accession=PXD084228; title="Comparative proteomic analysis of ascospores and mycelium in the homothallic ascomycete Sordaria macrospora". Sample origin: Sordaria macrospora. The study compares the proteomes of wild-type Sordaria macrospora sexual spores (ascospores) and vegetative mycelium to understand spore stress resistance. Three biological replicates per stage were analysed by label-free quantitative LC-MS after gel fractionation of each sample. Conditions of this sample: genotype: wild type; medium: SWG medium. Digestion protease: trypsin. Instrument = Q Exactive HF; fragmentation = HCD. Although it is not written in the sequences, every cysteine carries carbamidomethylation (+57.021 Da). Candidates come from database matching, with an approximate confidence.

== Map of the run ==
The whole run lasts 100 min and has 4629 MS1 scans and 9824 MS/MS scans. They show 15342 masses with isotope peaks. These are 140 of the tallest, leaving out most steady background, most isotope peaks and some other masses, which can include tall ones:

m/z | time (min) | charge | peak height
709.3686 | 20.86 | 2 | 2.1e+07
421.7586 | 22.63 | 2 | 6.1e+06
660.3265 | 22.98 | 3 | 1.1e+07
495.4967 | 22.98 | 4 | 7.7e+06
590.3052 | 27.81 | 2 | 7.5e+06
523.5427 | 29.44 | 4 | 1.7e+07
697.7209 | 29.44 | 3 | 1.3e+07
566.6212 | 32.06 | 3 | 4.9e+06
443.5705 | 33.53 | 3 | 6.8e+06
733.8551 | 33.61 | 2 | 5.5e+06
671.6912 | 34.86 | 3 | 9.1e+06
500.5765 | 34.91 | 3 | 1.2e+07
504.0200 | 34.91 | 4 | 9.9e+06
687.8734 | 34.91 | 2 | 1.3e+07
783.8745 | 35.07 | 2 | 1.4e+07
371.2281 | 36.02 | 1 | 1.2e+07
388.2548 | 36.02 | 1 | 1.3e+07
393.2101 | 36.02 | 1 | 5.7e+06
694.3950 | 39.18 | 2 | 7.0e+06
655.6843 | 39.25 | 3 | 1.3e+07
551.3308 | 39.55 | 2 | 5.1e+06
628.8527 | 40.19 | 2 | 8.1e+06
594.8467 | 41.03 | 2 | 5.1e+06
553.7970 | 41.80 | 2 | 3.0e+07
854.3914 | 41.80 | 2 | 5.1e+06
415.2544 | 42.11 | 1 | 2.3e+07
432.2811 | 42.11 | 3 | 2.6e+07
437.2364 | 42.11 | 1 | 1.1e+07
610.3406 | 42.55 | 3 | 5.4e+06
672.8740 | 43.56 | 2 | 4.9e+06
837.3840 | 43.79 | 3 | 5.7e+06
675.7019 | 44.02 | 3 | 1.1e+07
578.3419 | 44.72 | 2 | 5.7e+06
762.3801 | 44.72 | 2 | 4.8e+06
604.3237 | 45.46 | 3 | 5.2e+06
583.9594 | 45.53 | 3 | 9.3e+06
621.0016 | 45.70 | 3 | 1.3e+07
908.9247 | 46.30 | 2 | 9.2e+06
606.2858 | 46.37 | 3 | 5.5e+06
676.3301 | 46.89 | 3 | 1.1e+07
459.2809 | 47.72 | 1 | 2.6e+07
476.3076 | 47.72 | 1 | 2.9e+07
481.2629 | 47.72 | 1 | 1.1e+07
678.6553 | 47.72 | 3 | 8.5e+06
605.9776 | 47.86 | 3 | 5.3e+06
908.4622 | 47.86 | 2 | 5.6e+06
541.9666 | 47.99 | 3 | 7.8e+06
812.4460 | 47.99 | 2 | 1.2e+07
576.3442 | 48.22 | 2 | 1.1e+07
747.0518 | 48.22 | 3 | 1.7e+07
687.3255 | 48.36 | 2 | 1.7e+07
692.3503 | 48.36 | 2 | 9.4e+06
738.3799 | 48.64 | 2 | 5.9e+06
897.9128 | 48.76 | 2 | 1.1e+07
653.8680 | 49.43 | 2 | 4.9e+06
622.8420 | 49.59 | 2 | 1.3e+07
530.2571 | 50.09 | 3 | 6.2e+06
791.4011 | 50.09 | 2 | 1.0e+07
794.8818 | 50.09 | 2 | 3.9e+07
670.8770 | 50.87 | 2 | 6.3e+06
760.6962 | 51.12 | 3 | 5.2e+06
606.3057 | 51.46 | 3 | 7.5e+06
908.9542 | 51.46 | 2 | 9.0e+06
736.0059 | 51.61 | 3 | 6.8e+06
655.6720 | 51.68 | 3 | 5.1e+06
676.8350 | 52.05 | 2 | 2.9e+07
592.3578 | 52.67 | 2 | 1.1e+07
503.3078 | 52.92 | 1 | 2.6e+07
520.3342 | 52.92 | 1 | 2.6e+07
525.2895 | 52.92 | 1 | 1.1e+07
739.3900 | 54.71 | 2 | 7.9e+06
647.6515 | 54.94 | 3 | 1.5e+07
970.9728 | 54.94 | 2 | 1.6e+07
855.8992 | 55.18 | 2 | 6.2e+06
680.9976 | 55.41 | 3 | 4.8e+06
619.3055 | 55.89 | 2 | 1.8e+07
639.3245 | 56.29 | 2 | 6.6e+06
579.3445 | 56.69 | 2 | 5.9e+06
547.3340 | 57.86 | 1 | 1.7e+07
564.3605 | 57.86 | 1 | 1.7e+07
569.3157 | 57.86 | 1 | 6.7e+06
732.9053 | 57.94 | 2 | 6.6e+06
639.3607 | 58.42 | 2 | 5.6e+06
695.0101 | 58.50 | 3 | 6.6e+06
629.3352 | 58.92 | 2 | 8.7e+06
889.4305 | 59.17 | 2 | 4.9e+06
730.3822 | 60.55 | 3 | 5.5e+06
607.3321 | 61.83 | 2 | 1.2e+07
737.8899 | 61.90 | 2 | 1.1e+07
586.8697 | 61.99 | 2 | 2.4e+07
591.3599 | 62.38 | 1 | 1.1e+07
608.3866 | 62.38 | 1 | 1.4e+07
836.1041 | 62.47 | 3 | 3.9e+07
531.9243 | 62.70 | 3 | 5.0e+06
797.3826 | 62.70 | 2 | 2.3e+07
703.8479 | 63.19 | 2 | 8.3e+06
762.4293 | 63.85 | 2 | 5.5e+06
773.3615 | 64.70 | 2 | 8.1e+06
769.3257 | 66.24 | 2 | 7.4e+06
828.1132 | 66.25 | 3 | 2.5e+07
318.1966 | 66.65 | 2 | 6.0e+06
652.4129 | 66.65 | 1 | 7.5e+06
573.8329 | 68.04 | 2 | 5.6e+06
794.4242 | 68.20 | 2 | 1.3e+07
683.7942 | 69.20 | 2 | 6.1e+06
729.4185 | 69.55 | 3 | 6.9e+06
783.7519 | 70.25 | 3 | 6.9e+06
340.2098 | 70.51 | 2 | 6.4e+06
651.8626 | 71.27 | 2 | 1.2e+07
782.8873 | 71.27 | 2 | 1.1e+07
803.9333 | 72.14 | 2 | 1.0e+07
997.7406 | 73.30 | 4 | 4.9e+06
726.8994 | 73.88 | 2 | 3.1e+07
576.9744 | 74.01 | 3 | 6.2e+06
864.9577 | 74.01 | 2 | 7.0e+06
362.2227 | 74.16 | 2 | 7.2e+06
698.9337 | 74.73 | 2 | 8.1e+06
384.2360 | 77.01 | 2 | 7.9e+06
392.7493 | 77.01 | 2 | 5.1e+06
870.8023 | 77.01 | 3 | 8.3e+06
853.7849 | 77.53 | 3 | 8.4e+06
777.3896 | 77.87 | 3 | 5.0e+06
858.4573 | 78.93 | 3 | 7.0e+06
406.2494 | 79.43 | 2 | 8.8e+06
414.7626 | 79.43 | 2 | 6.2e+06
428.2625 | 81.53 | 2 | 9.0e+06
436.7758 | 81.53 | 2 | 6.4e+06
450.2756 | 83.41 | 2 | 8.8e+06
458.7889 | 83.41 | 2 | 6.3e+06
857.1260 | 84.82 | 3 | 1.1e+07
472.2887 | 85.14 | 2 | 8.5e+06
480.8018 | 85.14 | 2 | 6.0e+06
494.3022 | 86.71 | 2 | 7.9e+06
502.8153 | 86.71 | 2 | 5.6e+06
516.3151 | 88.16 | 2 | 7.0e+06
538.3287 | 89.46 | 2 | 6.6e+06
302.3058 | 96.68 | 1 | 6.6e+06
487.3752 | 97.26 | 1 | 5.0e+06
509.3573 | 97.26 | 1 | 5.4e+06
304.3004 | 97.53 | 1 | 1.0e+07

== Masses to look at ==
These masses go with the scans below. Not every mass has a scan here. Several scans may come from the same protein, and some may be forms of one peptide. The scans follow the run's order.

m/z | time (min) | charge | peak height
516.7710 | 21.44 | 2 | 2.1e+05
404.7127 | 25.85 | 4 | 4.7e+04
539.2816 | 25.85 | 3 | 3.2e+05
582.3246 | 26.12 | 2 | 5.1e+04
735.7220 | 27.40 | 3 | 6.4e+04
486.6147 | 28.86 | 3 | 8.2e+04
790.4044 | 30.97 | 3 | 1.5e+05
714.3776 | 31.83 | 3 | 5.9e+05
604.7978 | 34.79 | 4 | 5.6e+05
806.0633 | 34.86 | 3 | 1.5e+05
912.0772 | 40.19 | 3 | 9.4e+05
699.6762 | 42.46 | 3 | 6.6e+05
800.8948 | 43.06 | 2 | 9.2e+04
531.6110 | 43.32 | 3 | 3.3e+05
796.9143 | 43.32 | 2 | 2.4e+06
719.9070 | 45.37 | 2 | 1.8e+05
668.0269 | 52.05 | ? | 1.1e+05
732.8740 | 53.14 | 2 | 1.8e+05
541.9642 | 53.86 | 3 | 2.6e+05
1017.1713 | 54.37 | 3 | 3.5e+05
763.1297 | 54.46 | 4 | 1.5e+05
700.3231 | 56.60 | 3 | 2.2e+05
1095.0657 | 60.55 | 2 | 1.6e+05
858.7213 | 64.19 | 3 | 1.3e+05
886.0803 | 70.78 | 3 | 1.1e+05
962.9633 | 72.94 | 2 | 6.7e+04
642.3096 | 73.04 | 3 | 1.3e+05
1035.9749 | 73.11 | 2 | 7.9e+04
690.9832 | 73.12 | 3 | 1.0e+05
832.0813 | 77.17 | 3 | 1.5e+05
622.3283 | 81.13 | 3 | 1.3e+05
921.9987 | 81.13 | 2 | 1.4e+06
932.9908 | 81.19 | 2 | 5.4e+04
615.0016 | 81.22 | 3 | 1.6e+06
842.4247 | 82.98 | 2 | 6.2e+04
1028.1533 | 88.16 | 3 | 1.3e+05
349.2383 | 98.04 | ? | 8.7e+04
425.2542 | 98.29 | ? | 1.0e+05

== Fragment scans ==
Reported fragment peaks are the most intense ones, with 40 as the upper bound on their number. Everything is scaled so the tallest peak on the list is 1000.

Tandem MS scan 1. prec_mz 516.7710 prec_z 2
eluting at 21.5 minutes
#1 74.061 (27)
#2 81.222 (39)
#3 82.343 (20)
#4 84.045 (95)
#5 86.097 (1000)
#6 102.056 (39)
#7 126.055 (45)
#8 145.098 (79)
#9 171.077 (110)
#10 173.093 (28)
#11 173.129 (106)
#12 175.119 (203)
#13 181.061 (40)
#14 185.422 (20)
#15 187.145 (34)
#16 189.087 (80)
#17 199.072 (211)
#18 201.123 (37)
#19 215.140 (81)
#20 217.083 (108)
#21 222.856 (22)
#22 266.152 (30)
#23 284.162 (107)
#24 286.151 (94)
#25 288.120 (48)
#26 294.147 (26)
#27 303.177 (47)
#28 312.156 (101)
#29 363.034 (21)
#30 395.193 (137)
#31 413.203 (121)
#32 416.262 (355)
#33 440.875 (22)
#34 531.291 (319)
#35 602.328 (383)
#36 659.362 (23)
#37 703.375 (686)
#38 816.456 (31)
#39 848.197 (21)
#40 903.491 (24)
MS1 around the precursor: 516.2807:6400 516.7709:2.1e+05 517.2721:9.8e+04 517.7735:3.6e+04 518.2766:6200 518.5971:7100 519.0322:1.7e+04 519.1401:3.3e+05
Fragment ions: [(86.097, "immonium L/I"), (703.375, "y6"), (602.328, "y5"), (416.262, "y3"), (531.291, "y4"), (199.072, "b2-H2O"), (175.119, "y1"), (413.203, "b4-H2O"), (217.083, "b2"), (173.129, "internal SI-CO"), (312.156, "b3-H2O"), (84.045, "immonium E-H2O"), (286.151, "y2-NH3"), (215.140, "internal IT"), (189.087, "a2"), (145.098, "internal TA-CO"), (288.120, "internal TAD"), (303.177, "y2"), (102.056, "a1"), (201.123, "internal SI"), (187.145, "internal IT-CO"), (816.456, "y7"), (266.152, "y4^2"), (173.093, "internal TA"), (74.061, "immonium T"), (903.491, "y8")]
Proposed sequence: ESITADIQR
Confidence in the match: 0.99
Other candidates: -
From: CDC48 protein (SMACR_00109, A0A8S8ZNS3)

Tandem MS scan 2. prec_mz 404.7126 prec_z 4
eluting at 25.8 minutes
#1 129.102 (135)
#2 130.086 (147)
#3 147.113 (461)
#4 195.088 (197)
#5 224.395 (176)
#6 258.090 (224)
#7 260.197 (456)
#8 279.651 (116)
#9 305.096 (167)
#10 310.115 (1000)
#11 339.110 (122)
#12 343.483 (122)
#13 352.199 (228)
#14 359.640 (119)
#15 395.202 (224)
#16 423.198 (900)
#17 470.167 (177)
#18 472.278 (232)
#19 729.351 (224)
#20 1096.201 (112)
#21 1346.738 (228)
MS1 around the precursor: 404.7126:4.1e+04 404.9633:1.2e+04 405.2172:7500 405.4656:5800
Fragment ions: [(310.115, "b3"), (423.198, "b4"), (147.113, "y1"), (260.197, "y2"), (472.278, "y4"), (352.199, "internal TIH"), (258.090, "internal PC"), (395.202, "a4"), (195.088, "b2"), (130.086, "y1-NH3"), (129.102, "y1-H2O")]
Proposed sequence: HGDIITIHPCPDIK
Confidence in the match: 0.99
Other candidates: -
From: CDC48 protein (SMACR_00109, A0A8S8ZNS3)

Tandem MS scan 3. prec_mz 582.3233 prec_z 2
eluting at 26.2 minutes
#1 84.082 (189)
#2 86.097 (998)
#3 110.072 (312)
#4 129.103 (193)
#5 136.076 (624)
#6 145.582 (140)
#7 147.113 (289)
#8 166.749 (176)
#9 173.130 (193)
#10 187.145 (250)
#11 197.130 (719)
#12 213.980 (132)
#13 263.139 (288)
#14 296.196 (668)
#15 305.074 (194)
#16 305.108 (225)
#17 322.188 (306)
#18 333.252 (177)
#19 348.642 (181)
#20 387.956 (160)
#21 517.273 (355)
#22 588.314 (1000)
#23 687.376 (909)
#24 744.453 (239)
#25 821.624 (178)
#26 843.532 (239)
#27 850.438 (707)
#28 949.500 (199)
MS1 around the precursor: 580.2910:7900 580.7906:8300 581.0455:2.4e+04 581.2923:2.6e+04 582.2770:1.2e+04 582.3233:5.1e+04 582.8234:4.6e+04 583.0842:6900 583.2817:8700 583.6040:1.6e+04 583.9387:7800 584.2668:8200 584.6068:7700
Fragment ions: [(588.314, "y6"), (86.097, "immonium L/I"), (687.376, "y7"), (197.130, "b2-H2O"), (850.438, "y8"), (296.196, "b3-H2O"), (136.076, "immonium Y"), (517.273, "y5"), (263.139, "internal VY"), (187.145, "a2"), (949.500, "y9")]
Proposed sequence: ITVYVAPSASR
Confidence in the match: 0.95
Other candidates: -
From: Cupin type-1 domain-containing protein (SMACR_05091, A0A8S8ZVN0)

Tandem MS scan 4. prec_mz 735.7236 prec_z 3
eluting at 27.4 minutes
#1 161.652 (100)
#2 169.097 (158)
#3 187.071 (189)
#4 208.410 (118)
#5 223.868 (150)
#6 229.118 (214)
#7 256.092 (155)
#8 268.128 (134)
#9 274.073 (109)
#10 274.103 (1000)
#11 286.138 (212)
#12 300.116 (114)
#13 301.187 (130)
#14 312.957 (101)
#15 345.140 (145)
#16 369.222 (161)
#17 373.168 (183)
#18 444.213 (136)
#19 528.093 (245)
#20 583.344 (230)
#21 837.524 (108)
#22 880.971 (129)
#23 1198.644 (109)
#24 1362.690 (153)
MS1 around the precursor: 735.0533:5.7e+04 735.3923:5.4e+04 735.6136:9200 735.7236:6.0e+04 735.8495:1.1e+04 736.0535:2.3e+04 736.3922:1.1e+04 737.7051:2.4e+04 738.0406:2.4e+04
Fragment ions: [(274.103, "b3"), (286.138, "internal GEV"), (373.168, "b4"), (369.222, "y3"), (256.092, "b3-H2O"), (444.213, "b5"), (268.128, "internal GEV-H2O")]
Proposed sequence: SGEVAPTSINPAATSTPPRPPR with an M+2 precursor
Confidence in the match: 0.30
Other candidates: SGEVAPTSIN[Deamidated]PAATSTPPRPPR with an M+1 precursor (prob. 0.30)
The extra dalton could be deamidation or an isotope peak.
From: tRNA-intron lyase (SMACR_03190, A0A8S9A4Q4), if the peptide is right

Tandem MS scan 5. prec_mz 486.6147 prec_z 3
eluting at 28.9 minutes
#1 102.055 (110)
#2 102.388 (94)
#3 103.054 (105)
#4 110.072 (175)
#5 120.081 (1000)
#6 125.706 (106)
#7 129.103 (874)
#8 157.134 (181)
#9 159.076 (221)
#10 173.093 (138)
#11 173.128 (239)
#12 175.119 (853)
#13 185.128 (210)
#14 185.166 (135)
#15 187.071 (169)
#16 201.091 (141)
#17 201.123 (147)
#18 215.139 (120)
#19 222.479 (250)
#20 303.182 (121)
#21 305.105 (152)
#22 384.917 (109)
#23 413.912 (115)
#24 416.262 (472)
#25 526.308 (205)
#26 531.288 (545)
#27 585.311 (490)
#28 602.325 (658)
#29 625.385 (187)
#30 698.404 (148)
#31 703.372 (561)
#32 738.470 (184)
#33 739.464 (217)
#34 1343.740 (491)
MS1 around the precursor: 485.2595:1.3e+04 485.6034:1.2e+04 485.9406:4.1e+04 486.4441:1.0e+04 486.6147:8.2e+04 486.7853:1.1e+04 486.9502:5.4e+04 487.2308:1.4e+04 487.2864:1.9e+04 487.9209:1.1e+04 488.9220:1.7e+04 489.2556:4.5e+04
Relative to scan 1, this peptide measures about 425.29 Da heavier. Shared peaks include that scan's y1, y2, y3, y4, y5 and y6.
Fragment ions: [(175.119, "y1"), (602.325, "y5"), (703.372, "y6"), (531.288, "y4"), (416.262, "y3"), (185.128, "b2"), (157.134, "a2"), (303.182, "y2"), (102.055, "immonium E")]
Proposed sequence: IAIKESITADIQR
Confidence in the match: 0.99
Other candidates: -
From: CDC48 protein (SMACR_00109, A0A8S8ZNS3)

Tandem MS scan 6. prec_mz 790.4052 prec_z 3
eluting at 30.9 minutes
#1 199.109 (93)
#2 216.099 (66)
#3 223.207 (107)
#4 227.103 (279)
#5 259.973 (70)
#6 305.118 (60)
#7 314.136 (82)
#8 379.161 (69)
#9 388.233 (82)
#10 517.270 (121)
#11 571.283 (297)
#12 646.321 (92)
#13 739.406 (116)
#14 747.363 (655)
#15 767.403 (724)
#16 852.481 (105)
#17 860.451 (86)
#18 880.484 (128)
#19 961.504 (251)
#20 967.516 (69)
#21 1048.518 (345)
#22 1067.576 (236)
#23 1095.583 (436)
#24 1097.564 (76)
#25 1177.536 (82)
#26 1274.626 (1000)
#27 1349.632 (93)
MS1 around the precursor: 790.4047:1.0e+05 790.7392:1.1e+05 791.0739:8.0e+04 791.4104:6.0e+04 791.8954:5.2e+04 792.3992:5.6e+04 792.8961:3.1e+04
Fragment ions: [(1274.626, "y11"), (767.403, "b7"), (747.363, "y6"), (1095.583, "b10"), (1048.518, "y9"), (571.283, "b5"), (227.103, "internal EP"), (961.504, "y8"), (880.484, "b8"), (517.270, "y4"), (739.406, "a7"), (199.109, "internal EP-CO"), (646.321, "y5"), (860.451, "y7"), (314.136, "internal PES"), (388.233, "y3"), (967.516, "b9"), (216.099, "internal SQ")]
Proposed sequence: VRGEEPVLSQPESTITEENVR
Confidence in the match: 0.99
Other candidates: -
From: tRNA-intron lyase (SMACR_03190, A0A8S9A4Q4)

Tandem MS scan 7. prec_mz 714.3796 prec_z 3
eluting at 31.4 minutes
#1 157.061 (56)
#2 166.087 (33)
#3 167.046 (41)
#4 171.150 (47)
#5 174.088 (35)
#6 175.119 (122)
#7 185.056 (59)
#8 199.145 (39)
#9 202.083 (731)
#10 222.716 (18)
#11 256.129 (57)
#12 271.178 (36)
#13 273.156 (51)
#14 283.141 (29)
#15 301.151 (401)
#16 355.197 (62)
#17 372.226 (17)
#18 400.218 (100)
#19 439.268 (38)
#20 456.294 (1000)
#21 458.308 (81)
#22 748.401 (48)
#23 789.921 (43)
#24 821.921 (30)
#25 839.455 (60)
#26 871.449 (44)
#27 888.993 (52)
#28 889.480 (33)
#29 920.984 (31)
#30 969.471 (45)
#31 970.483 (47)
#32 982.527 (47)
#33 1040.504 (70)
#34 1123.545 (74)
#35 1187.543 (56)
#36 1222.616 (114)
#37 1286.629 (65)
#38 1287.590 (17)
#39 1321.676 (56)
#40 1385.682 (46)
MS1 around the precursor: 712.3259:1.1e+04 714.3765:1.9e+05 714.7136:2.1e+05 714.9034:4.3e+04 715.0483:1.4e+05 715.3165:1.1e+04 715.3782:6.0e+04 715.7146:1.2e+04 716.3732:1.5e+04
Fragment ions: [(456.294, "y4"), (202.083, "b2"), (301.151, "b3"), (175.119, "y1"), (400.218, "b4"), (839.455, "y16-CH4SO^2"), (185.056, "b2-NH3"), (888.993, "y17-CH4SO^2"), (273.156, "a3"), (748.401, "y14^2"), (982.527, "y9"), (171.150, "internal VV-CO"), (871.449, "y16^2"), (789.921, "y15-CH4SO^2"), (199.145, "internal VV"), (439.268, "y4-NH3"), (271.178, "y2-NH3"), (174.088, "a2"), (920.984, "y17^2"), (821.921, "y15^2"), (283.141, "b3-H2O"), (372.226, "a4")]
Proposed sequence: SNVVVM[Oxidation]AATNRPNSIDPALR
Confidence in the match: 0.90
Other candidates: -
From: CDC48 protein (SMACR_00109, A0A8S8ZNS3)

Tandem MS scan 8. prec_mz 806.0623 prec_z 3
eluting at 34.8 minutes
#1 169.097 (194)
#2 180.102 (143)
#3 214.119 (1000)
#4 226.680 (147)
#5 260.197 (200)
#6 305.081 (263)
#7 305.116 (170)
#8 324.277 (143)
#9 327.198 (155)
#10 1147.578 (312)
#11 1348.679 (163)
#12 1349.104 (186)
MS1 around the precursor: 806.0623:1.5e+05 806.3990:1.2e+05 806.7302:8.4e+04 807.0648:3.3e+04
Fragment ions: [(214.119, "b2"), (1147.578, "y11"), (260.197, "y2"), (327.198, "b3")]
Proposed sequence: VNLM[Oxidation]DASGAEHKAEDDTATAILK
Confidence in the match: 0.60
Other candidates: -
From: CDC48 protein (SMACR_00109, A0A8S8ZNS3), if the peptide is right

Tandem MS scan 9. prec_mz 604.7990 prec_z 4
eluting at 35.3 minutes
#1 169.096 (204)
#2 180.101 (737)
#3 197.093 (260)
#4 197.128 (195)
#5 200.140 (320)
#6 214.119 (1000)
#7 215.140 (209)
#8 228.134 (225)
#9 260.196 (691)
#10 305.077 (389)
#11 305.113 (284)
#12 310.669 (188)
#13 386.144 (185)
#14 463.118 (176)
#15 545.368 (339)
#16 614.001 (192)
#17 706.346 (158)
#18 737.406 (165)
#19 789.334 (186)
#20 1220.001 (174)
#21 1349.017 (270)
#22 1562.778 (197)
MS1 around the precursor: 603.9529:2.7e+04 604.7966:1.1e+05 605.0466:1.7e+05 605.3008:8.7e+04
Fragment ions: [(214.119, "b2"), (260.196, "y2"), (545.368, "y5"), (197.093, "b2-NH3")]
Proposed sequence: VNLM[Oxidation]DASGAEHKAEDDTATAILK
Confidence in the match: 0.60
Other candidates: -
From: CDC48 protein (SMACR_00109, A0A8S8ZNS3), if the peptide is right

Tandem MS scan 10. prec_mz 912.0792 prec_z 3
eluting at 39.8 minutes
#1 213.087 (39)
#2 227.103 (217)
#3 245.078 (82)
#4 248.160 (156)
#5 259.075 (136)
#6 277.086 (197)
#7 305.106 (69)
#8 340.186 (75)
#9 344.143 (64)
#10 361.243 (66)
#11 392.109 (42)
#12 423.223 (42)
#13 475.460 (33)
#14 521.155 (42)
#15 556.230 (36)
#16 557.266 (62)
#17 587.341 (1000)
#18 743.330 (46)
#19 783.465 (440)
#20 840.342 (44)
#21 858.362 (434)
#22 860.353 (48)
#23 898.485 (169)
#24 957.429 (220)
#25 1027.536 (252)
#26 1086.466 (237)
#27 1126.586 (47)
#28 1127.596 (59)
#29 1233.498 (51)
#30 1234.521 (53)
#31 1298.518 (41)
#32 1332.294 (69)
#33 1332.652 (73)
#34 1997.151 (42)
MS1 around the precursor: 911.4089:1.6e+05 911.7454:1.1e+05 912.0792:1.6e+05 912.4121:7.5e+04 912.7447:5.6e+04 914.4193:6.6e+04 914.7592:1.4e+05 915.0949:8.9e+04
Fragment ions: [(587.341, "y5"), (783.465, "y7"), (858.362, "b8"), (1027.536, "y9"), (1086.466, "b10"), (957.429, "b9"), (227.103, "internal PE"), (277.086, "internal EM[Oxidation]"), (898.485, "y8"), (248.160, "y2"), (259.075, "internal EM[Oxidation]-H2O"), (245.078, "internal ED"), (340.186, "internal PEL"), (361.243, "y3"), (344.143, "internal EDV"), (557.266, "b5"), (1127.596, "y10 isotope"), (1234.521, "b22-NH3^2"), (1233.498, "b11"), (1126.586, "y10"), (743.330, "b7"), (840.342, "b8-H2O"), (423.223, "internal PVPE"), (392.109, "internal M[Oxidation]ED"), (521.155, "internal EM[Oxidation]ED"), (213.087, "internal DP")]
Proposed sequence: EREAAGEDVEM[Oxidation]EDEVEDPVPELTK with an M+2 precursor
Confidence in the match: 0.99
Other candidates: -
From: CDC48 protein (SMACR_00109, A0A8S8ZNS3)

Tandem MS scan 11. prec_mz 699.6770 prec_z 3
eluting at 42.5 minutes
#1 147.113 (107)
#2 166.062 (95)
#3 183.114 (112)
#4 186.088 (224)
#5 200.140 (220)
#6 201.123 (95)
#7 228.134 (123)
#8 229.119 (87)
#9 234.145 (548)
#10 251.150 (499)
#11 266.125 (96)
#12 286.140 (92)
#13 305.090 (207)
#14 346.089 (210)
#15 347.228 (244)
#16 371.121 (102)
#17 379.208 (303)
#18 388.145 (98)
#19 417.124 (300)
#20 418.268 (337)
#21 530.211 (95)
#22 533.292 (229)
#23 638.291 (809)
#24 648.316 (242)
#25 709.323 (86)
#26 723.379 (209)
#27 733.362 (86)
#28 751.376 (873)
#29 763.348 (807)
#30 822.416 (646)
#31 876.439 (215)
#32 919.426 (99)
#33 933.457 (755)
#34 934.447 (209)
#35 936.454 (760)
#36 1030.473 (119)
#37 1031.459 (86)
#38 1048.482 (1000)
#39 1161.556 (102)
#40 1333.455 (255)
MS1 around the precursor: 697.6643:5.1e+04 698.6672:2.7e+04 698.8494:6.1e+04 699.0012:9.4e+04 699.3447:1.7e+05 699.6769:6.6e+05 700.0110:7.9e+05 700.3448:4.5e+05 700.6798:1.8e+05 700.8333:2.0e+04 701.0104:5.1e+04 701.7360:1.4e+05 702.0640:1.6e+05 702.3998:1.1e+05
Fragment ions: [(1048.482, "y10"), (751.376, "b7"), (638.291, "b6"), (763.348, "y7"), (936.454, "b9"), (933.457, "y9"), (822.416, "b8"), (234.145, "y2"), (251.150, "b2"), (418.268, "y4"), (379.208, "b3"), (417.124, "internal DDDA"), (347.228, "y3"), (648.316, "y6"), (533.292, "y5"), (186.088, "internal AN"), (200.140, "internal NL-CO"), (876.439, "y8"), (346.089, "internal DDD"), (723.379, "a7"), (228.134, "internal NL"), (1030.473, "y10-H2O"), (147.113, "y1"), (1161.556, "y11"), (919.426, "b9-NH3"), (388.145, "internal QSGD"), (266.125, "internal HQ"), (201.123, "y4-NH3^2"), (286.140, "internal GDL"), (229.119, "internal DL"), (733.362, "b7-H2O"), (1031.459, "y10-NH3")]
Proposed sequence: IHQSGDLANLDGLDDDALSK
Confidence in the match: 0.99
Other candidates: -
From: uS12 prolyl 3,4-dihydroxylase (SMACR_00456, A0A8S8ZSL8)

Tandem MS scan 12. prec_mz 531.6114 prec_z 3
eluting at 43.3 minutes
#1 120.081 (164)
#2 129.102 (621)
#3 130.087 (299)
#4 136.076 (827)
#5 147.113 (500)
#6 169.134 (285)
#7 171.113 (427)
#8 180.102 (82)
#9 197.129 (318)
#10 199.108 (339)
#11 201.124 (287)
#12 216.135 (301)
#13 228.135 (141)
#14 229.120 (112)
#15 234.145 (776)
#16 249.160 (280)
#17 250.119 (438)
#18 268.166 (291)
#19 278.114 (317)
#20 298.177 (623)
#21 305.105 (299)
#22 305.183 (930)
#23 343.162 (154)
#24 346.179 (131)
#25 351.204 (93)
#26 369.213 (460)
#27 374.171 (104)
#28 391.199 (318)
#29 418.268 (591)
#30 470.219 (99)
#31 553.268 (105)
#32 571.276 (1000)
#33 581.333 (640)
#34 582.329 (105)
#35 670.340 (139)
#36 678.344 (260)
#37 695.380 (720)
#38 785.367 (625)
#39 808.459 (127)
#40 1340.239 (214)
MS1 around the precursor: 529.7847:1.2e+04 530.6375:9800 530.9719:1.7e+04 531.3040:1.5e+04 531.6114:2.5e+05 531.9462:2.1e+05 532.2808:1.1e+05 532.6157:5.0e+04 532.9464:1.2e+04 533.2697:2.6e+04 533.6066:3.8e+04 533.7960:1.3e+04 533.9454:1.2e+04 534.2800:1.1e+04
Fragment ions: [(571.276, "b6"), (305.183, "y3"), (136.076, "immonium Y"), (234.145, "y2"), (695.380, "y6"), (581.333, "y5"), (785.367, "b8"), (298.177, "b3"), (129.102, "y1-H2O"), (418.268, "y4"), (147.113, "y1"), (369.213, "b4"), (250.119, "internal NY-CO"), (171.113, "a2"), (199.108, "b2"), (197.129, "internal PV"), (391.199, "internal LNY"), (278.114, "internal NY"), (216.135, "y2-H2O"), (130.087, "y1-NH3"), (268.166, "internal PVA"), (201.124, "y4-NH3^2"), (169.134, "internal PV-CO"), (678.344, "y6-NH3"), (343.162, "internal DLN"), (228.135, "internal LN"), (670.340, "b7"), (808.459, "y7"), (229.120, "internal DL"), (553.268, "b6-H2O"), (351.204, "b4-H2O")]
Proposed sequence: TPVASDVDLNYIASK
Confidence in the match: 0.98
Other candidates: -
From: CDC48 protein (SMACR_00109, A0A8S8ZNS3)

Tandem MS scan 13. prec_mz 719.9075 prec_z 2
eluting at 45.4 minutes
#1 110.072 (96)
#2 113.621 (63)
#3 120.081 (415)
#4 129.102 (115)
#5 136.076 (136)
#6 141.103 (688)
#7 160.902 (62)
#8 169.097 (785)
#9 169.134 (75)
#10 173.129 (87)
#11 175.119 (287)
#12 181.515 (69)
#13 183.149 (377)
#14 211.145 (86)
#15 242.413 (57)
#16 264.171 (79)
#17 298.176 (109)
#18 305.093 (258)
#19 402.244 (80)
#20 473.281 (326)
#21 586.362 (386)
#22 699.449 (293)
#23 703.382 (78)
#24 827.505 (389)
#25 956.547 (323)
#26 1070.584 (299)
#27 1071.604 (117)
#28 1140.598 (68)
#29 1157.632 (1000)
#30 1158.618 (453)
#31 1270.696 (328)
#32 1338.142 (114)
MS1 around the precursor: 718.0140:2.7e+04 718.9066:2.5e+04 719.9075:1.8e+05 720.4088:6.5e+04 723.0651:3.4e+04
Fragment ions: [(1157.632, "y10"), (169.097, "b2"), (141.103, "a2"), (827.505, "y7"), (586.362, "y5"), (183.149, "internal PI-CO"), (1270.696, "y11"), (473.281, "y4"), (956.547, "y8"), (1070.584, "y9"), (699.449, "y6"), (175.119, "y1"), (298.176, "internal PIS"), (211.145, "internal PI"), (402.244, "y3"), (264.171, "b3-H2O"), (1140.598, "y10-NH3")]
Proposed sequence: APISNEQLLANLR
Confidence in the match: 0.99
Other candidates: -
From: tRNA-intron lyase (SMACR_03190, A0A8S9A4Q4)

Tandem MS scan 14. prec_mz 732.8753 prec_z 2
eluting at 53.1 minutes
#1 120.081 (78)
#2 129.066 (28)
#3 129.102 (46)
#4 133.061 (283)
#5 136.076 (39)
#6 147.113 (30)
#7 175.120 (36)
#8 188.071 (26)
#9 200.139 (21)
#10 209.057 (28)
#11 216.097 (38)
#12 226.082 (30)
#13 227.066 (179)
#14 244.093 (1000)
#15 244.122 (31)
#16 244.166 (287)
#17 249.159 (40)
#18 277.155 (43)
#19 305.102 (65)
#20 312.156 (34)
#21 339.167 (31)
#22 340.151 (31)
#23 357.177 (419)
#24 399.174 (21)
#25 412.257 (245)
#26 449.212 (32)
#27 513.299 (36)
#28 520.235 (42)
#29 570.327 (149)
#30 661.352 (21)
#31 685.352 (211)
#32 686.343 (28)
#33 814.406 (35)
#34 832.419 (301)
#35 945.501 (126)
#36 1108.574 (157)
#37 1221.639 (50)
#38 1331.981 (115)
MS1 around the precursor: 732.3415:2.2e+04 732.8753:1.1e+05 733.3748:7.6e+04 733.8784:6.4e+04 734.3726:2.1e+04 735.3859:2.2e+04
Fragment ions: [(244.093, "b2"), (357.177, "b3"), (832.419, "y8"), (244.166, "y2"), (412.257, "y4"), (685.352, "y7"), (227.066, "b2-NH3"), (1108.574, "y10"), (570.327, "y6"), (945.501, "y9"), (120.081, "immonium F"), (1221.639, "y11"), (129.102, "y1-H2O"), (277.155, "y6-NH3^2"), (520.235, "b4"), (136.076, "immonium Y"), (216.097, "a2"), (513.299, "y5"), (814.406, "y8-H2O"), (339.167, "b3-H2O"), (340.151, "b3-NH3"), (147.113, "y1"), (226.082, "b2-H2O")]
Proposed sequence: DQLYIFN[Deamidated]GTPAPK
Confidence in the match: 0.99
Other candidates: -
From: Cupin type-1 domain-containing protein (SMACR_05091, A0A8S8ZVN0)

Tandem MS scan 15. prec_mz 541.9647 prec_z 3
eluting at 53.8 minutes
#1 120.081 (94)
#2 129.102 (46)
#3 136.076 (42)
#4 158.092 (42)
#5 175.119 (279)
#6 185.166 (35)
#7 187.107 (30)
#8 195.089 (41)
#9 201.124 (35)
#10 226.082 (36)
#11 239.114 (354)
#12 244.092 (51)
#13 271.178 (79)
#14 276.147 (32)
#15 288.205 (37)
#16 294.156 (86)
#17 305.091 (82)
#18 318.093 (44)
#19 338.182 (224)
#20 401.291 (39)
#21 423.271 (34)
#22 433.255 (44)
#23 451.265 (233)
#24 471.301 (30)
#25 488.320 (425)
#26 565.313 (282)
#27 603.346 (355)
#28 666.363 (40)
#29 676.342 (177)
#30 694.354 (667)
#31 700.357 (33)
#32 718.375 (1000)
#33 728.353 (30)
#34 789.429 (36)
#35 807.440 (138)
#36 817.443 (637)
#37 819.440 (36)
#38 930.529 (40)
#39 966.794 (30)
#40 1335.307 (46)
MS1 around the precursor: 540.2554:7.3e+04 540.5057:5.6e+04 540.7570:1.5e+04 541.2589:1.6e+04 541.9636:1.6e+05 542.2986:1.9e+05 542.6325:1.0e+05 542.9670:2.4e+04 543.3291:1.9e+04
Fragment ions: [(718.375, "y6"), (694.354, "b6"), (817.443, "y7"), (488.320, "y4"), (603.346, "y5"), (239.114, "b2"), (565.313, "b5"), (175.119, "y1"), (451.265, "b4"), (338.182, "b3"), (676.342, "b6-H2O"), (807.440, "b7"), (271.178, "y2-NH3"), (244.092, "internal NE"), (433.255, "b4-H2O"), (318.093, "internal DDS"), (158.092, "y1-NH3"), (930.529, "y8"), (666.363, "a6"), (401.291, "y3"), (288.205, "y2"), (226.082, "internal NE-H2O"), (789.429, "b7-H2O"), (201.124, "internal TV"), (423.271, "a4"), (700.357, "y6-H2O")]
Proposed sequence: HTVINELVDDSLLR
Confidence in the match: 0.99
Other candidates: -
From: uS12 prolyl 3,4-dihydroxylase (SMACR_00456, A0A8S8ZSL8)

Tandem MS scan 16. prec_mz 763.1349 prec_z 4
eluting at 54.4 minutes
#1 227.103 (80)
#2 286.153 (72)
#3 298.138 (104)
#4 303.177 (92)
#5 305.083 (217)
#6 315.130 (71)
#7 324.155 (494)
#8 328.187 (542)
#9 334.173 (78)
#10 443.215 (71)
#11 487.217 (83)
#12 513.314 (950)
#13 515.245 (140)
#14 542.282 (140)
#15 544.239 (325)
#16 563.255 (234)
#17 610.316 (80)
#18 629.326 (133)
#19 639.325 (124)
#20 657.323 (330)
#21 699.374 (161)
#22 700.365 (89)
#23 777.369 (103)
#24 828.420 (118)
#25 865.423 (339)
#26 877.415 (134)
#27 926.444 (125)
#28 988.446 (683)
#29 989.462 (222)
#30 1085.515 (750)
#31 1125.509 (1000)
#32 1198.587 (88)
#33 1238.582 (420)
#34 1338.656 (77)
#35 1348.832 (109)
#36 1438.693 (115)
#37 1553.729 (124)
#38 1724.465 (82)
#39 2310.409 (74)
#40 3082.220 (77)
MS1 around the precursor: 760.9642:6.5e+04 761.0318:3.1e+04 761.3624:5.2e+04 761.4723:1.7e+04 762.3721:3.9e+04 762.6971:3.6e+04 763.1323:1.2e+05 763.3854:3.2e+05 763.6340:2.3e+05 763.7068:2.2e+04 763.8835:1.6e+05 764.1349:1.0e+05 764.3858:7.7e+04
Fragment ions: [(1125.509, "y9"), (513.314, "y4"), (1085.515, "b10"), (988.446, "y8"), (328.187, "b3"), (324.155, "internal PPE"), (1238.582, "y10"), (865.423, "b8"), (657.323, "internal PPEYGI"), (544.239, "internal PPEYG"), (563.255, "y9^2"), (699.374, "y6"), (542.282, "b5"), (926.444, "y16^2"), (639.325, "b6"), (1553.729, "y13"), (828.420, "y7"), (1438.693, "y12"), (777.369, "y13^2"), (303.177, "y2"), (1198.587, "b11"), (487.217, "internal PPEY"), (227.103, "internal PE"), (334.173, "internal YGI"), (286.153, "y2-NH3"), (443.215, "internal VEVD"), (315.130, "internal AQD")]
Proposed sequence: VVEVDPPEYGIVAQDTVIHCEGEPIQR
Confidence in the match: 0.99
Other candidates: -
From: CDC48 protein (SMACR_00109, A0A8S8ZNS3)

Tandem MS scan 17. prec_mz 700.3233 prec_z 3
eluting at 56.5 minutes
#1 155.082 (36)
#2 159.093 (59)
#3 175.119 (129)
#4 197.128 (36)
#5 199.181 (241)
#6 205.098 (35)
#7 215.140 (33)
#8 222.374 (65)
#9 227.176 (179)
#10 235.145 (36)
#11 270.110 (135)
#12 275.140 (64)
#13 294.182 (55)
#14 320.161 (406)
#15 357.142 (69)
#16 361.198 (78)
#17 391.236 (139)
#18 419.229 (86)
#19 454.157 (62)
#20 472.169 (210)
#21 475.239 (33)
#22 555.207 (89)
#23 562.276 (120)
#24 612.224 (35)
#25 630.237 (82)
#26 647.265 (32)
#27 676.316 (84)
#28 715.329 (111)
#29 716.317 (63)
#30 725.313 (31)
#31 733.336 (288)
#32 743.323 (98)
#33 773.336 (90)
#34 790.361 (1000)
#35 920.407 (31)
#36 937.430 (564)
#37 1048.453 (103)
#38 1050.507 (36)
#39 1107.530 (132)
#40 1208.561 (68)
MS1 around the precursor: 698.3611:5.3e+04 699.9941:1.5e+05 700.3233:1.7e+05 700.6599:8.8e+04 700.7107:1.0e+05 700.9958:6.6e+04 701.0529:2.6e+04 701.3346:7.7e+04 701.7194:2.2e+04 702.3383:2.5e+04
Fragment ions: no ion series assigned
Proposed sequence: not identified

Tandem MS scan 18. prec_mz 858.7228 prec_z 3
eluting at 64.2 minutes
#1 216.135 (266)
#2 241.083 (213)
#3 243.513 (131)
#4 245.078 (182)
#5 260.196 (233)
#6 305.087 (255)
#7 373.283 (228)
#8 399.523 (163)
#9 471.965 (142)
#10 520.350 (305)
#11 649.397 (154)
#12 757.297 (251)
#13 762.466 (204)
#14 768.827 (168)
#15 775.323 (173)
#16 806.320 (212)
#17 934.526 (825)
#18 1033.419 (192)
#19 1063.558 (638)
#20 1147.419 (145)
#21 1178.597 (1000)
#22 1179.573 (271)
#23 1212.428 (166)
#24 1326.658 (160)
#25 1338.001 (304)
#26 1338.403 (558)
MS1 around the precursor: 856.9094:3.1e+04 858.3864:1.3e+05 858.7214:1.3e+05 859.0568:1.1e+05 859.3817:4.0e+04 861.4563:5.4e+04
Fragment ions: [(1178.597, "y10"), (934.526, "y8"), (1063.558, "y9"), (520.350, "y4"), (216.135, "internal SK"), (757.297, "b7-H2O"), (260.196, "y2"), (373.283, "y3"), (241.083, "b2-H2O"), (762.466, "y6"), (245.078, "internal ED"), (775.323, "b7"), (649.397, "y5"), (1147.419, "b10")]
Proposed sequence: EESKGEDEENTFDEGDLEFLLK with an M+1 precursor
Confidence in the match: 0.85
Other candidates: -
From: uS12 prolyl 3,4-dihydroxylase (SMACR_00456, A0A8S8ZSL8)

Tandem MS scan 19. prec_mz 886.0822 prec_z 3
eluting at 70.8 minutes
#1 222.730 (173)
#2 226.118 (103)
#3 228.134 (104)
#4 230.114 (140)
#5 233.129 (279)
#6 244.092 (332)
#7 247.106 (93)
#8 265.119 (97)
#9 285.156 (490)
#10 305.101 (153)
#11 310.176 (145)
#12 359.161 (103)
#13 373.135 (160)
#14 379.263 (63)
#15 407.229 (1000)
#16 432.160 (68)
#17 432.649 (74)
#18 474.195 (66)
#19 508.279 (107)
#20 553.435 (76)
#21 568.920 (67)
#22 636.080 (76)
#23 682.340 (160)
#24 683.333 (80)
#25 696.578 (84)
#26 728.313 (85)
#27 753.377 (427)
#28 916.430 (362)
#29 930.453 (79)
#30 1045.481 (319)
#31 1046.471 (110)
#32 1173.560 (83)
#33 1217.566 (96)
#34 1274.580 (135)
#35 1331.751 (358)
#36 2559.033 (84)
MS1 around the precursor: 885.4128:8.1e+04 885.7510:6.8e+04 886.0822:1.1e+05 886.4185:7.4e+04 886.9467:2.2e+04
Fragment ions: [(407.229, "y3"), (285.156, "b3"), (753.377, "y7"), (916.430, "y8"), (244.092, "internal DQ"), (1045.481, "y9"), (682.340, "y6"), (310.176, "y2"), (230.114, "internal TQ"), (1274.580, "y11"), (508.279, "y4"), (228.134, "internal LN"), (265.119, "internal YT"), (1217.566, "b11"), (247.106, "internal YT-H2O"), (1173.560, "y10")]
Proposed sequence: NGLFDQSVLNEYTQEYASSTPYK with an M+2 precursor
Confidence in the match: 0.85
Other candidates: NGLFDQSVLN[Deamidated]EYTQEYASSTPYK with an M+1 precursor (prob. 0.10)
The extra dalton could be deamidation or an isotope peak.
From: uS12 prolyl 3,4-dihydroxylase (SMACR_00456, A0A8S8ZSL8)

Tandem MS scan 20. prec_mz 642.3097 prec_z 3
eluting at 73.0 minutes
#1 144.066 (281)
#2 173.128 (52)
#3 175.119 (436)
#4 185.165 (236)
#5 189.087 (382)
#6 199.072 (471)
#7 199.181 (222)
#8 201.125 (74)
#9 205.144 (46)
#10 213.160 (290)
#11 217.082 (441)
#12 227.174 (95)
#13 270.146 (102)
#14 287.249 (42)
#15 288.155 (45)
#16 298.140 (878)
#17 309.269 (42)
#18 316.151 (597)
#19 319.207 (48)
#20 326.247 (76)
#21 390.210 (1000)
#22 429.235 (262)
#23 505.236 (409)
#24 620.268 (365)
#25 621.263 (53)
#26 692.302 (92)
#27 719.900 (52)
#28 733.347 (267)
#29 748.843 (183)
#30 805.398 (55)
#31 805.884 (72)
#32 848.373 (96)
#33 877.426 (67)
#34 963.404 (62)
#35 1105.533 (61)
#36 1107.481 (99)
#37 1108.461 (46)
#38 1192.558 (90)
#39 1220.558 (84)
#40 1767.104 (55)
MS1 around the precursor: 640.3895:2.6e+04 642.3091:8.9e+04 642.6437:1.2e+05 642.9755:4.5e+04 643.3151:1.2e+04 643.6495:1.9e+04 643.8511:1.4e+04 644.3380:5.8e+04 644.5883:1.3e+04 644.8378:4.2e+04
Fragment ions: [(390.210, "y4"), (298.140, "b3-H2O"), (316.151, "b3"), (199.072, "b2-H2O"), (217.082, "b2"), (175.119, "y1"), (505.236, "y5"), (189.087, "a2"), (620.268, "y6"), (213.160, "internal VL"), (733.347, "y7"), (429.235, "b4"), (185.165, "internal VL-CO"), (199.181, "internal LI-CO"), (748.843, "y14^2"), (848.373, "y8"), (227.174, "internal LI"), (692.302, "y13^2"), (1192.558, "b11"), (201.125, "internal TV"), (963.404, "y9"), (173.128, "internal TV-CO"), (288.155, "a3")]
Proposed sequence: DTVLIVLADDDLDDGSAR + a sodium ion in place of a proton (+21.982 Da) (site open)
Confidence in the match: 0.90
Other candidates: -
From: CDC48 protein (SMACR_00109, A0A8S8ZNS3)

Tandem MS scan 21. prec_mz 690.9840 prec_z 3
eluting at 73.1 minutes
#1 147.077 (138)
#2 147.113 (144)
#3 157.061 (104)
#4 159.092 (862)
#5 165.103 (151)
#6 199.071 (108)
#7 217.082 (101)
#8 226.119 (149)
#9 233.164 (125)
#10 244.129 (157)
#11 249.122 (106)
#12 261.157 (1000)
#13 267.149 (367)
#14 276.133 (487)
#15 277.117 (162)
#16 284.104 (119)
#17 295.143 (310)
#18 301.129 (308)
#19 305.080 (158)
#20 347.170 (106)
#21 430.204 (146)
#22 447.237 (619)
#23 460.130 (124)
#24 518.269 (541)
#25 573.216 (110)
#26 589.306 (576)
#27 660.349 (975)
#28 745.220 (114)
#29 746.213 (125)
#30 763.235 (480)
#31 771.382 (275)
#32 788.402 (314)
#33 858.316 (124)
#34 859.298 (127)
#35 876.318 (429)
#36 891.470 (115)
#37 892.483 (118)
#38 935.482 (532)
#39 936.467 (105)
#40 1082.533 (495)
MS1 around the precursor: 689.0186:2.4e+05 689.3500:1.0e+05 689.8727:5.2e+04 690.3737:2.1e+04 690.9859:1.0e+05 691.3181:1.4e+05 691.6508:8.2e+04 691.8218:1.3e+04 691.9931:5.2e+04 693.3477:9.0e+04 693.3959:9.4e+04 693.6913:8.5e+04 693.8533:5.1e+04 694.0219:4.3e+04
Fragment ions: [(261.157, "y2"), (660.349, "y6"), (159.092, "immonium W"), (447.237, "y3"), (589.306, "y5"), (518.269, "y4"), (935.482, "y8"), (1082.533, "y9"), (276.133, "internal FQ"), (763.235, "b7"), (876.318, "b8"), (267.149, "internal FF-CO"), (788.402, "y7"), (295.143, "internal FF"), (301.129, "internal WN"), (771.382, "y7-NH3"), (244.129, "y2-NH3"), (430.204, "y3-NH3"), (147.113, "y1"), (147.077, "a2"), (859.298, "b8-NH3"), (746.213, "b7-NH3"), (460.130, "internal DDDN"), (858.316, "b8-H2O"), (745.220, "b7-H2O"), (199.071, "internal SE-H2O"), (347.170, "internal FQA"), (157.061, "b2-H2O"), (217.082, "internal SE")]
Proposed sequence: SSEDDDNILFFQAAAWNK
Confidence in the match: 0.99
Other candidates: -
From: uS12 prolyl 3,4-dihydroxylase (SMACR_00456, A0A8S8ZSL8)

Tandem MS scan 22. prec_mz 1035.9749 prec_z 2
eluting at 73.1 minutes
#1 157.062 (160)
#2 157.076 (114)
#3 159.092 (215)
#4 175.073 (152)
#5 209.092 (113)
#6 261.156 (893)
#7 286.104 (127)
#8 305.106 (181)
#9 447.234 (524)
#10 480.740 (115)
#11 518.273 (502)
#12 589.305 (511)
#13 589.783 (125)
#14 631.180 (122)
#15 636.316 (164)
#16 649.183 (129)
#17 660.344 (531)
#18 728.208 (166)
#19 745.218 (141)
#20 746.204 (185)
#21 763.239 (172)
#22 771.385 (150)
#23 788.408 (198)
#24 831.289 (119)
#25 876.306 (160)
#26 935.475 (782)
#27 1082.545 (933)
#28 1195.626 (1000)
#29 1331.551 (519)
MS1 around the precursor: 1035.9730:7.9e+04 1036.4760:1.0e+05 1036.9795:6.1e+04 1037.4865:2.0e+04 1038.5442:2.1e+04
The same neutral mass as scan 21, at another charge and at about the same time. The peaks in common include scan 21's y2, y3, y4, y5, y6, y7, y8 and y9.
Fragment ions: [(1195.626, "y10"), (1082.545, "y9"), (261.156, "y2"), (935.475, "y8"), (660.344, "y6"), (447.234, "y3"), (589.305, "y5"), (518.273, "y4"), (159.092, "immonium W"), (788.408, "y7"), (746.204, "b7-NH3"), (763.239, "b7"), (157.062, "b2-H2O"), (876.306, "b8"), (175.073, "b2"), (771.385, "y7-NH3"), (745.218, "b7-H2O"), (649.183, "b6"), (286.104, "b3-H2O"), (631.180, "b6-H2O")]
Proposed sequence: SSEDDDNILFFQAAAWNK
Confidence in the match: 0.99
Other candidates: -
From: uS12 prolyl 3,4-dihydroxylase (SMACR_00456, A0A8S8ZSL8)

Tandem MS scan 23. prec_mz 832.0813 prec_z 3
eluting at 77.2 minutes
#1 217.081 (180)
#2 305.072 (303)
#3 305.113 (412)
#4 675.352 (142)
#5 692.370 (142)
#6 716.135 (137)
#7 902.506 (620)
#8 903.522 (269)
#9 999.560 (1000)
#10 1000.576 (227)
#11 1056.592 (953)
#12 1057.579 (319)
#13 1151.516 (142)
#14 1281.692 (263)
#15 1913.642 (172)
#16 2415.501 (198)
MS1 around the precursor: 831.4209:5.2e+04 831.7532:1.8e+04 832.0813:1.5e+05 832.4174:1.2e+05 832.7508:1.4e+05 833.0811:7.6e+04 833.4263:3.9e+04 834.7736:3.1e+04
Fragment ions: [(999.560, "y8"), (902.506, "y7"), (1281.692, "y11"), (217.081, "b2"), (692.370, "y5")]
Proposed sequence: TDYGSFVNLESPQGPPIQEFLR
Confidence in the match: 0.90
Other candidates: -
From: Uncharacterized protein (SMACR_03655, A0A8S8ZZW3)

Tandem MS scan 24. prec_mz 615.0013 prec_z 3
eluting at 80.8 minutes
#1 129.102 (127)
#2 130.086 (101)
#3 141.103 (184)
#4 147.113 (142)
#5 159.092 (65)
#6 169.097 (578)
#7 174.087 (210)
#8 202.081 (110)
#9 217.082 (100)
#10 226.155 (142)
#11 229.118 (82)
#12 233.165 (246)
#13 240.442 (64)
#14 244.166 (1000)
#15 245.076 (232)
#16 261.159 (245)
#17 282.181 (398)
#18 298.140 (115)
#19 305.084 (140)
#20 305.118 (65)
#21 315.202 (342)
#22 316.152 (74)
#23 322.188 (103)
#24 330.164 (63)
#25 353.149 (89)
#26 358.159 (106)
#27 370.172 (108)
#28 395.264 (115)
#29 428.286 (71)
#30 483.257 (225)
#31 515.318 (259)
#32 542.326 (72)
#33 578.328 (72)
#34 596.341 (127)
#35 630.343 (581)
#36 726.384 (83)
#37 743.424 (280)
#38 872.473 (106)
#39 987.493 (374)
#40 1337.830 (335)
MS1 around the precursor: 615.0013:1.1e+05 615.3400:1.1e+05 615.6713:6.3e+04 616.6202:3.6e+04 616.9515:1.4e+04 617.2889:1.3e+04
Fragment ions: [(244.166, "y2"), (630.343, "y6"), (169.097, "internal PA"), (282.181, "internal PAI"), (987.493, "y9"), (315.202, "y3"), (743.424, "y7"), (515.318, "y5"), (233.165, "internal IF-CO"), (261.159, "internal IF"), (245.076, "internal DE"), (483.257, "b5"), (174.087, "a2"), (141.103, "internal PA-CO"), (147.113, "y1"), (226.155, "y2-H2O"), (596.341, "b6"), (129.102, "y1-H2O"), (298.140, "internal IDS-H2O"), (395.264, "internal PAII"), (202.081, "b2"), (370.172, "b4"), (872.473, "y8"), (358.159, "internal IDE"), (130.086, "y1-NH3"), (217.082, "internal DE-CO"), (353.149, "b4-NH3"), (726.384, "b7-NH3"), (229.118, "internal ID"), (316.152, "internal IDS"), (578.328, "b6-H2O"), (428.286, "y4")]
Proposed sequence: NSPAIIFIDEIDSIAPK
Confidence in the match: 0.99
Other candidates: -
From: CDC48 protein (SMACR_00109, A0A8S8ZNS3)

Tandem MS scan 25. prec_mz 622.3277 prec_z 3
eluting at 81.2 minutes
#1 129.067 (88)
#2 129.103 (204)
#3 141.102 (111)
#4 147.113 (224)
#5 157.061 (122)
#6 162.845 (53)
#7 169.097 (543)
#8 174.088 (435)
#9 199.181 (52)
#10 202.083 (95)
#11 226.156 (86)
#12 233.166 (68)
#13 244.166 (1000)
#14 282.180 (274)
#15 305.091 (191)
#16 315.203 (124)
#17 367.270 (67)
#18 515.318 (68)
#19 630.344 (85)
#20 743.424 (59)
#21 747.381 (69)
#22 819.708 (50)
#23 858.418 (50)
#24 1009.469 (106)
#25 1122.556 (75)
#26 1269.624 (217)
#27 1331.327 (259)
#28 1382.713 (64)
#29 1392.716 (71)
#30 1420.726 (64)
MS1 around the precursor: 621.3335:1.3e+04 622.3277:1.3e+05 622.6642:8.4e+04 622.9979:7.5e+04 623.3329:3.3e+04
Compared with scan 24, this peptide measures about 21.98 Da heavier. Recurring here: scan 24's b2, y1, y2, y3, y5, y6 and y7. Shifted by that mass: that scan's y9 to 1009.469.
Fragment ions: [(244.166, "y2"), (169.097, "internal PA"), (174.088, "a2"), (282.180, "internal PAI"), (147.113, "y1"), (1269.624, "y11"), (129.103, "y1-H2O"), (315.203, "y3"), (141.102, "internal PA-CO"), (1009.469, "y9"), (202.083, "b2"), (226.156, "y2-H2O"), (630.344, "y6"), (1122.556, "b10"), (515.318, "y5"), (1382.713, "y12"), (743.424, "y7")]
Proposed sequence: NSPAIIFIDEIDSIAPK + a sodium ion in place of a proton (+21.982 Da) (site open)
Confidence in the match: 0.90
Other candidates: -
From: CDC48 protein (SMACR_00109, A0A8S8ZNS3)

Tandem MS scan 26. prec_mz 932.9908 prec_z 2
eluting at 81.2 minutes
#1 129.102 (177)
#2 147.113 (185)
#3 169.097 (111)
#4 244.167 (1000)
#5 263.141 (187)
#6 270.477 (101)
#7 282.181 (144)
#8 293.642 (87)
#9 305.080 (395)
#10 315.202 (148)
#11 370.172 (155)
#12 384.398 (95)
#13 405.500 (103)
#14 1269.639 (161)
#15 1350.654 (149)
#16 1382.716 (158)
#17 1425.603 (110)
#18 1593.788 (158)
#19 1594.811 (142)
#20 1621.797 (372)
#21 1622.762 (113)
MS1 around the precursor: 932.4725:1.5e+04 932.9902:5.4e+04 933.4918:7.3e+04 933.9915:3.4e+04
Fragment ions: [(244.167, "y2"), (1621.797, "b15"), (147.113, "y1"), (129.102, "y1-H2O"), (1269.639, "y11"), (1382.716, "y12"), (370.172, "b4"), (1350.654, "b12"), (315.202, "y3"), (282.181, "internal PAI"), (169.097, "internal PA")]
Proposed sequence: NSPAIIFIDEIDSIAPK and a sodium ion in place of a proton (+21.982 Da), position not fixed by the fragments
Confidence in the match: 0.40
Other candidates: -
From: CDC48 protein (SMACR_00109, A0A8S8ZNS3), if the peptide is right

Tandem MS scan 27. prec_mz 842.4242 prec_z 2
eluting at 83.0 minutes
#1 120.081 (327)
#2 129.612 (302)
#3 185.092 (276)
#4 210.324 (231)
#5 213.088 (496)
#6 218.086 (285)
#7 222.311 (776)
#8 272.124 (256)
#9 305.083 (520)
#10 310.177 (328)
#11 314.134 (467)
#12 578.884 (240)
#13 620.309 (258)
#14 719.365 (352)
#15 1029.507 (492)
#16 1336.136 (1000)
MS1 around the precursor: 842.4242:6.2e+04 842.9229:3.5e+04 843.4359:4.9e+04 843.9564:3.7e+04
Fragment ions: [(1029.507, "y7"), (314.134, "internal PDT"), (719.365, "y5"), (310.177, "y2"), (120.081, "immonium F"), (620.309, "y4")]
Proposed sequence: IDPDTLFYVFYYK
Confidence in the match: 0.90
Other candidates: -
From: General negative regulator of transcription subunit (SMACR_06280, A0A8S9A038)

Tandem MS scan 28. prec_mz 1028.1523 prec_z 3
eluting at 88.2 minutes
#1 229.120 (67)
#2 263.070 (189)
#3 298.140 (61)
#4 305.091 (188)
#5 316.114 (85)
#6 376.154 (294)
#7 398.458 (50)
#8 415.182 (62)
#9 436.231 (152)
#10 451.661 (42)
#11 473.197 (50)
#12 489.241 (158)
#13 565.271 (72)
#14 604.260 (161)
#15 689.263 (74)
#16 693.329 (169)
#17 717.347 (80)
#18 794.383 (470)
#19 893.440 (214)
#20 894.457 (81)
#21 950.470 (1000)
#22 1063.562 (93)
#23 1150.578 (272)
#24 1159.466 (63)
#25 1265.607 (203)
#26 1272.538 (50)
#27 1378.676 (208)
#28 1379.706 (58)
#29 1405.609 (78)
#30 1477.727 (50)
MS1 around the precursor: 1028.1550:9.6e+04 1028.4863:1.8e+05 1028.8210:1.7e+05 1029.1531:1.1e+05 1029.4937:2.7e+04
Fragment ions: [(950.470, "y8"), (794.383, "y6"), (376.154, "b3"), (1150.578, "y10"), (893.440, "y7"), (1378.676, "y12"), (1265.607, "y11"), (263.070, "b2"), (693.329, "y5"), (604.260, "b5"), (489.241, "b4"), (436.231, "y3"), (1063.562, "y9"), (316.114, "internal DAE"), (717.347, "b6"), (1405.609, "b12"), (565.271, "y4"), (229.120, "internal DL"), (1159.466, "b10-H2O"), (415.182, "internal DAEV"), (473.197, "internal TQEN")]
Proposed sequence: M[Oxidation]DLIDLDEDTIDAEVLDSLGVTQENFR
Confidence in the match: 0.99
Other candidates: -
From: CDC48 protein (SMACR_00109, A0A8S8ZNS3)

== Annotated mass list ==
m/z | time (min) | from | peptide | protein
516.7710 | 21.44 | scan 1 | ESITADIQR | CDC48 protein (A0A8S8ZNS3)
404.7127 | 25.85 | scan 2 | HGDIITIHPCPDIK | CDC48 protein (A0A8S8ZNS3)
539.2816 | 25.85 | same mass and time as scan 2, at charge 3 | HGDIITIHPCPDIK | CDC48 protein (A0A8S8ZNS3)
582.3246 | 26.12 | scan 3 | ITVYVAPSASR | Cupin type-1 domain-containing protein (A0A8S8ZVN0)
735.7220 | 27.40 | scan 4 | SGEVAPTSINPAATSTPPRPPR with an M+2 precursor (only a guess) | tRNA-intron lyase (A0A8S9A4Q4), if the peptide is right
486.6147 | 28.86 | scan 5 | IAIKESITADIQR | CDC48 protein (A0A8S8ZNS3)
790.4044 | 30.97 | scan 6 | VRGEEPVLSQPESTITEENVR | tRNA-intron lyase (A0A8S9A4Q4)
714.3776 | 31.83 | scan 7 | SNVVVM[Oxidation]AATNRPNSIDPALR | CDC48 protein (A0A8S8ZNS3)
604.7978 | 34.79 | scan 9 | VNLM[Oxidation]DASGAEHKAEDDTATAILK (uncertain) | CDC48 protein (A0A8S8ZNS3), if the peptide is right
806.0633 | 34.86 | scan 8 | VNLM[Oxidation]DASGAEHKAEDDTATAILK (uncertain) | CDC48 protein (A0A8S8ZNS3), if the peptide is right
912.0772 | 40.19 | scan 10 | EREAAGEDVEM[Oxidation]EDEVEDPVPELTK with an M+2 precursor | CDC48 protein (A0A8S8ZNS3)
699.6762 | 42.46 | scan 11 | IHQSGDLANLDGLDDDALSK | uS12 prolyl 3,4-dihydroxylase (A0A8S8ZSL8)
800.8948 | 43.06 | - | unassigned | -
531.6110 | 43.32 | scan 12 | TPVASDVDLNYIASK | CDC48 protein (A0A8S8ZNS3)
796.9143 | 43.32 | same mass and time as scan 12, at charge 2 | TPVASDVDLNYIASK | CDC48 protein (A0A8S8ZNS3)
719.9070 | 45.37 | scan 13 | APISNEQLLANLR | tRNA-intron lyase (A0A8S9A4Q4)
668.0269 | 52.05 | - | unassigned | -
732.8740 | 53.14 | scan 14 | DQLYIFN[Deamidated]GTPAPK | Cupin type-1 domain-containing protein (A0A8S8ZVN0)
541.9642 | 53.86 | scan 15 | HTVINELVDDSLLR | uS12 prolyl 3,4-dihydroxylase (A0A8S8ZSL8)
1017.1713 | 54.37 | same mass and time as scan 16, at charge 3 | VVEVDPPEYGIVAQDTVIHCEGEPIQR | CDC48 protein (A0A8S8ZNS3)
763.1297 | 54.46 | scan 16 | VVEVDPPEYGIVAQDTVIHCEGEPIQR | CDC48 protein (A0A8S8ZNS3)
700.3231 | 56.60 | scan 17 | unassigned | -
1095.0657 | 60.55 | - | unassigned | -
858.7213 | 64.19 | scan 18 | EESKGEDEENTFDEGDLEFLLK with an M+1 precursor | uS12 prolyl 3,4-dihydroxylase (A0A8S8ZSL8)
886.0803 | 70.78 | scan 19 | NGLFDQSVLNEYTQEYASSTPYK with an M+2 precursor | uS12 prolyl 3,4-dihydroxylase (A0A8S8ZSL8)
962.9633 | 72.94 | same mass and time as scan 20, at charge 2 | DTVLIVLADDDLDDGSAR with a sodium ion in place of a proton (+21.982 Da); the site is not settled | CDC48 protein (A0A8S8ZNS3)
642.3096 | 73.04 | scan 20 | DTVLIVLADDDLDDGSAR, carrying a sodium ion in place of a proton (+21.982 Da) at an undetermined site | CDC48 protein (A0A8S8ZNS3)
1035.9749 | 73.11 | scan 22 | SSEDDDNILFFQAAAWNK | uS12 prolyl 3,4-dihydroxylase (A0A8S8ZSL8)
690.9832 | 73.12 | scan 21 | SSEDDDNILFFQAAAWNK | uS12 prolyl 3,4-dihydroxylase (A0A8S8ZSL8)
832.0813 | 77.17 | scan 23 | TDYGSFVNLESPQGPPIQEFLR | Uncharacterized protein (A0A8S8ZZW3)
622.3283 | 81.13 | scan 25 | NSPAIIFIDEIDSIAPK with a sodium ion in place of a proton (+21.982 Da) (unlocalised) | CDC48 protein (A0A8S8ZNS3)
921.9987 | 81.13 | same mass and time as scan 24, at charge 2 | NSPAIIFIDEIDSIAPK | CDC48 protein (A0A8S8ZNS3)
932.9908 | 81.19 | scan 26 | NSPAIIFIDEIDSIAPK, carrying a sodium ion in place of a proton (+21.982 Da) at an undetermined site (only a guess) | CDC48 protein (A0A8S8ZNS3), if the peptide is right
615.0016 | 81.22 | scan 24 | NSPAIIFIDEIDSIAPK | CDC48 protein (A0A8S8ZNS3)
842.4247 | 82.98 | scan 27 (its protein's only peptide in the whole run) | IDPDTLFYVFYYK | General negative regulator of transcription subunit (A0A8S9A038) (rests on one peptide)
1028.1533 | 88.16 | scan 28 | M[Oxidation]DLIDLDEDTIDAEVLDSLGVTQENFR | CDC48 protein (A0A8S8ZNS3)
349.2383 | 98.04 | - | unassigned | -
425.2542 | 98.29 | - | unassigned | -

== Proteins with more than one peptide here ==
- Scans 1, 2, 5, 7, 10, 12, 16, 20, 24, 25 and 28: 10 peptides of CDC48 protein (SMACR_00109, A0A8S8ZNS3). These scans cover residues 86-103, 116-129, 185-211, 316-332, 359-378, 447-473, 685-699, 718-730 and 733-756 of its 824 residues. Scans 8, 9 and 26 may belong here too.
- Scans 3 and 14: 2 peptides of Cupin type-1 domain-containing protein (SMACR_05091, A0A8S8ZVN0). These scans cover residues 302-314 and 399-409 of its 503 residues.
- Scans 6 and 13: 2 peptides of tRNA-intron lyase (SMACR_03190, A0A8S9A4Q4). These scans cover residues 267-287 and 474-486 of its 633 residues. Scan 4 may belong here too.
- Scans 11, 15, 18, 19, 21 and 22: 5 peptides of uS12 prolyl 3,4-dihydroxylase (SMACR_00456, A0A8S8ZSL8). These scans cover residues 39-75, 97-116, 317-338 and 572-589 of its 659 residues.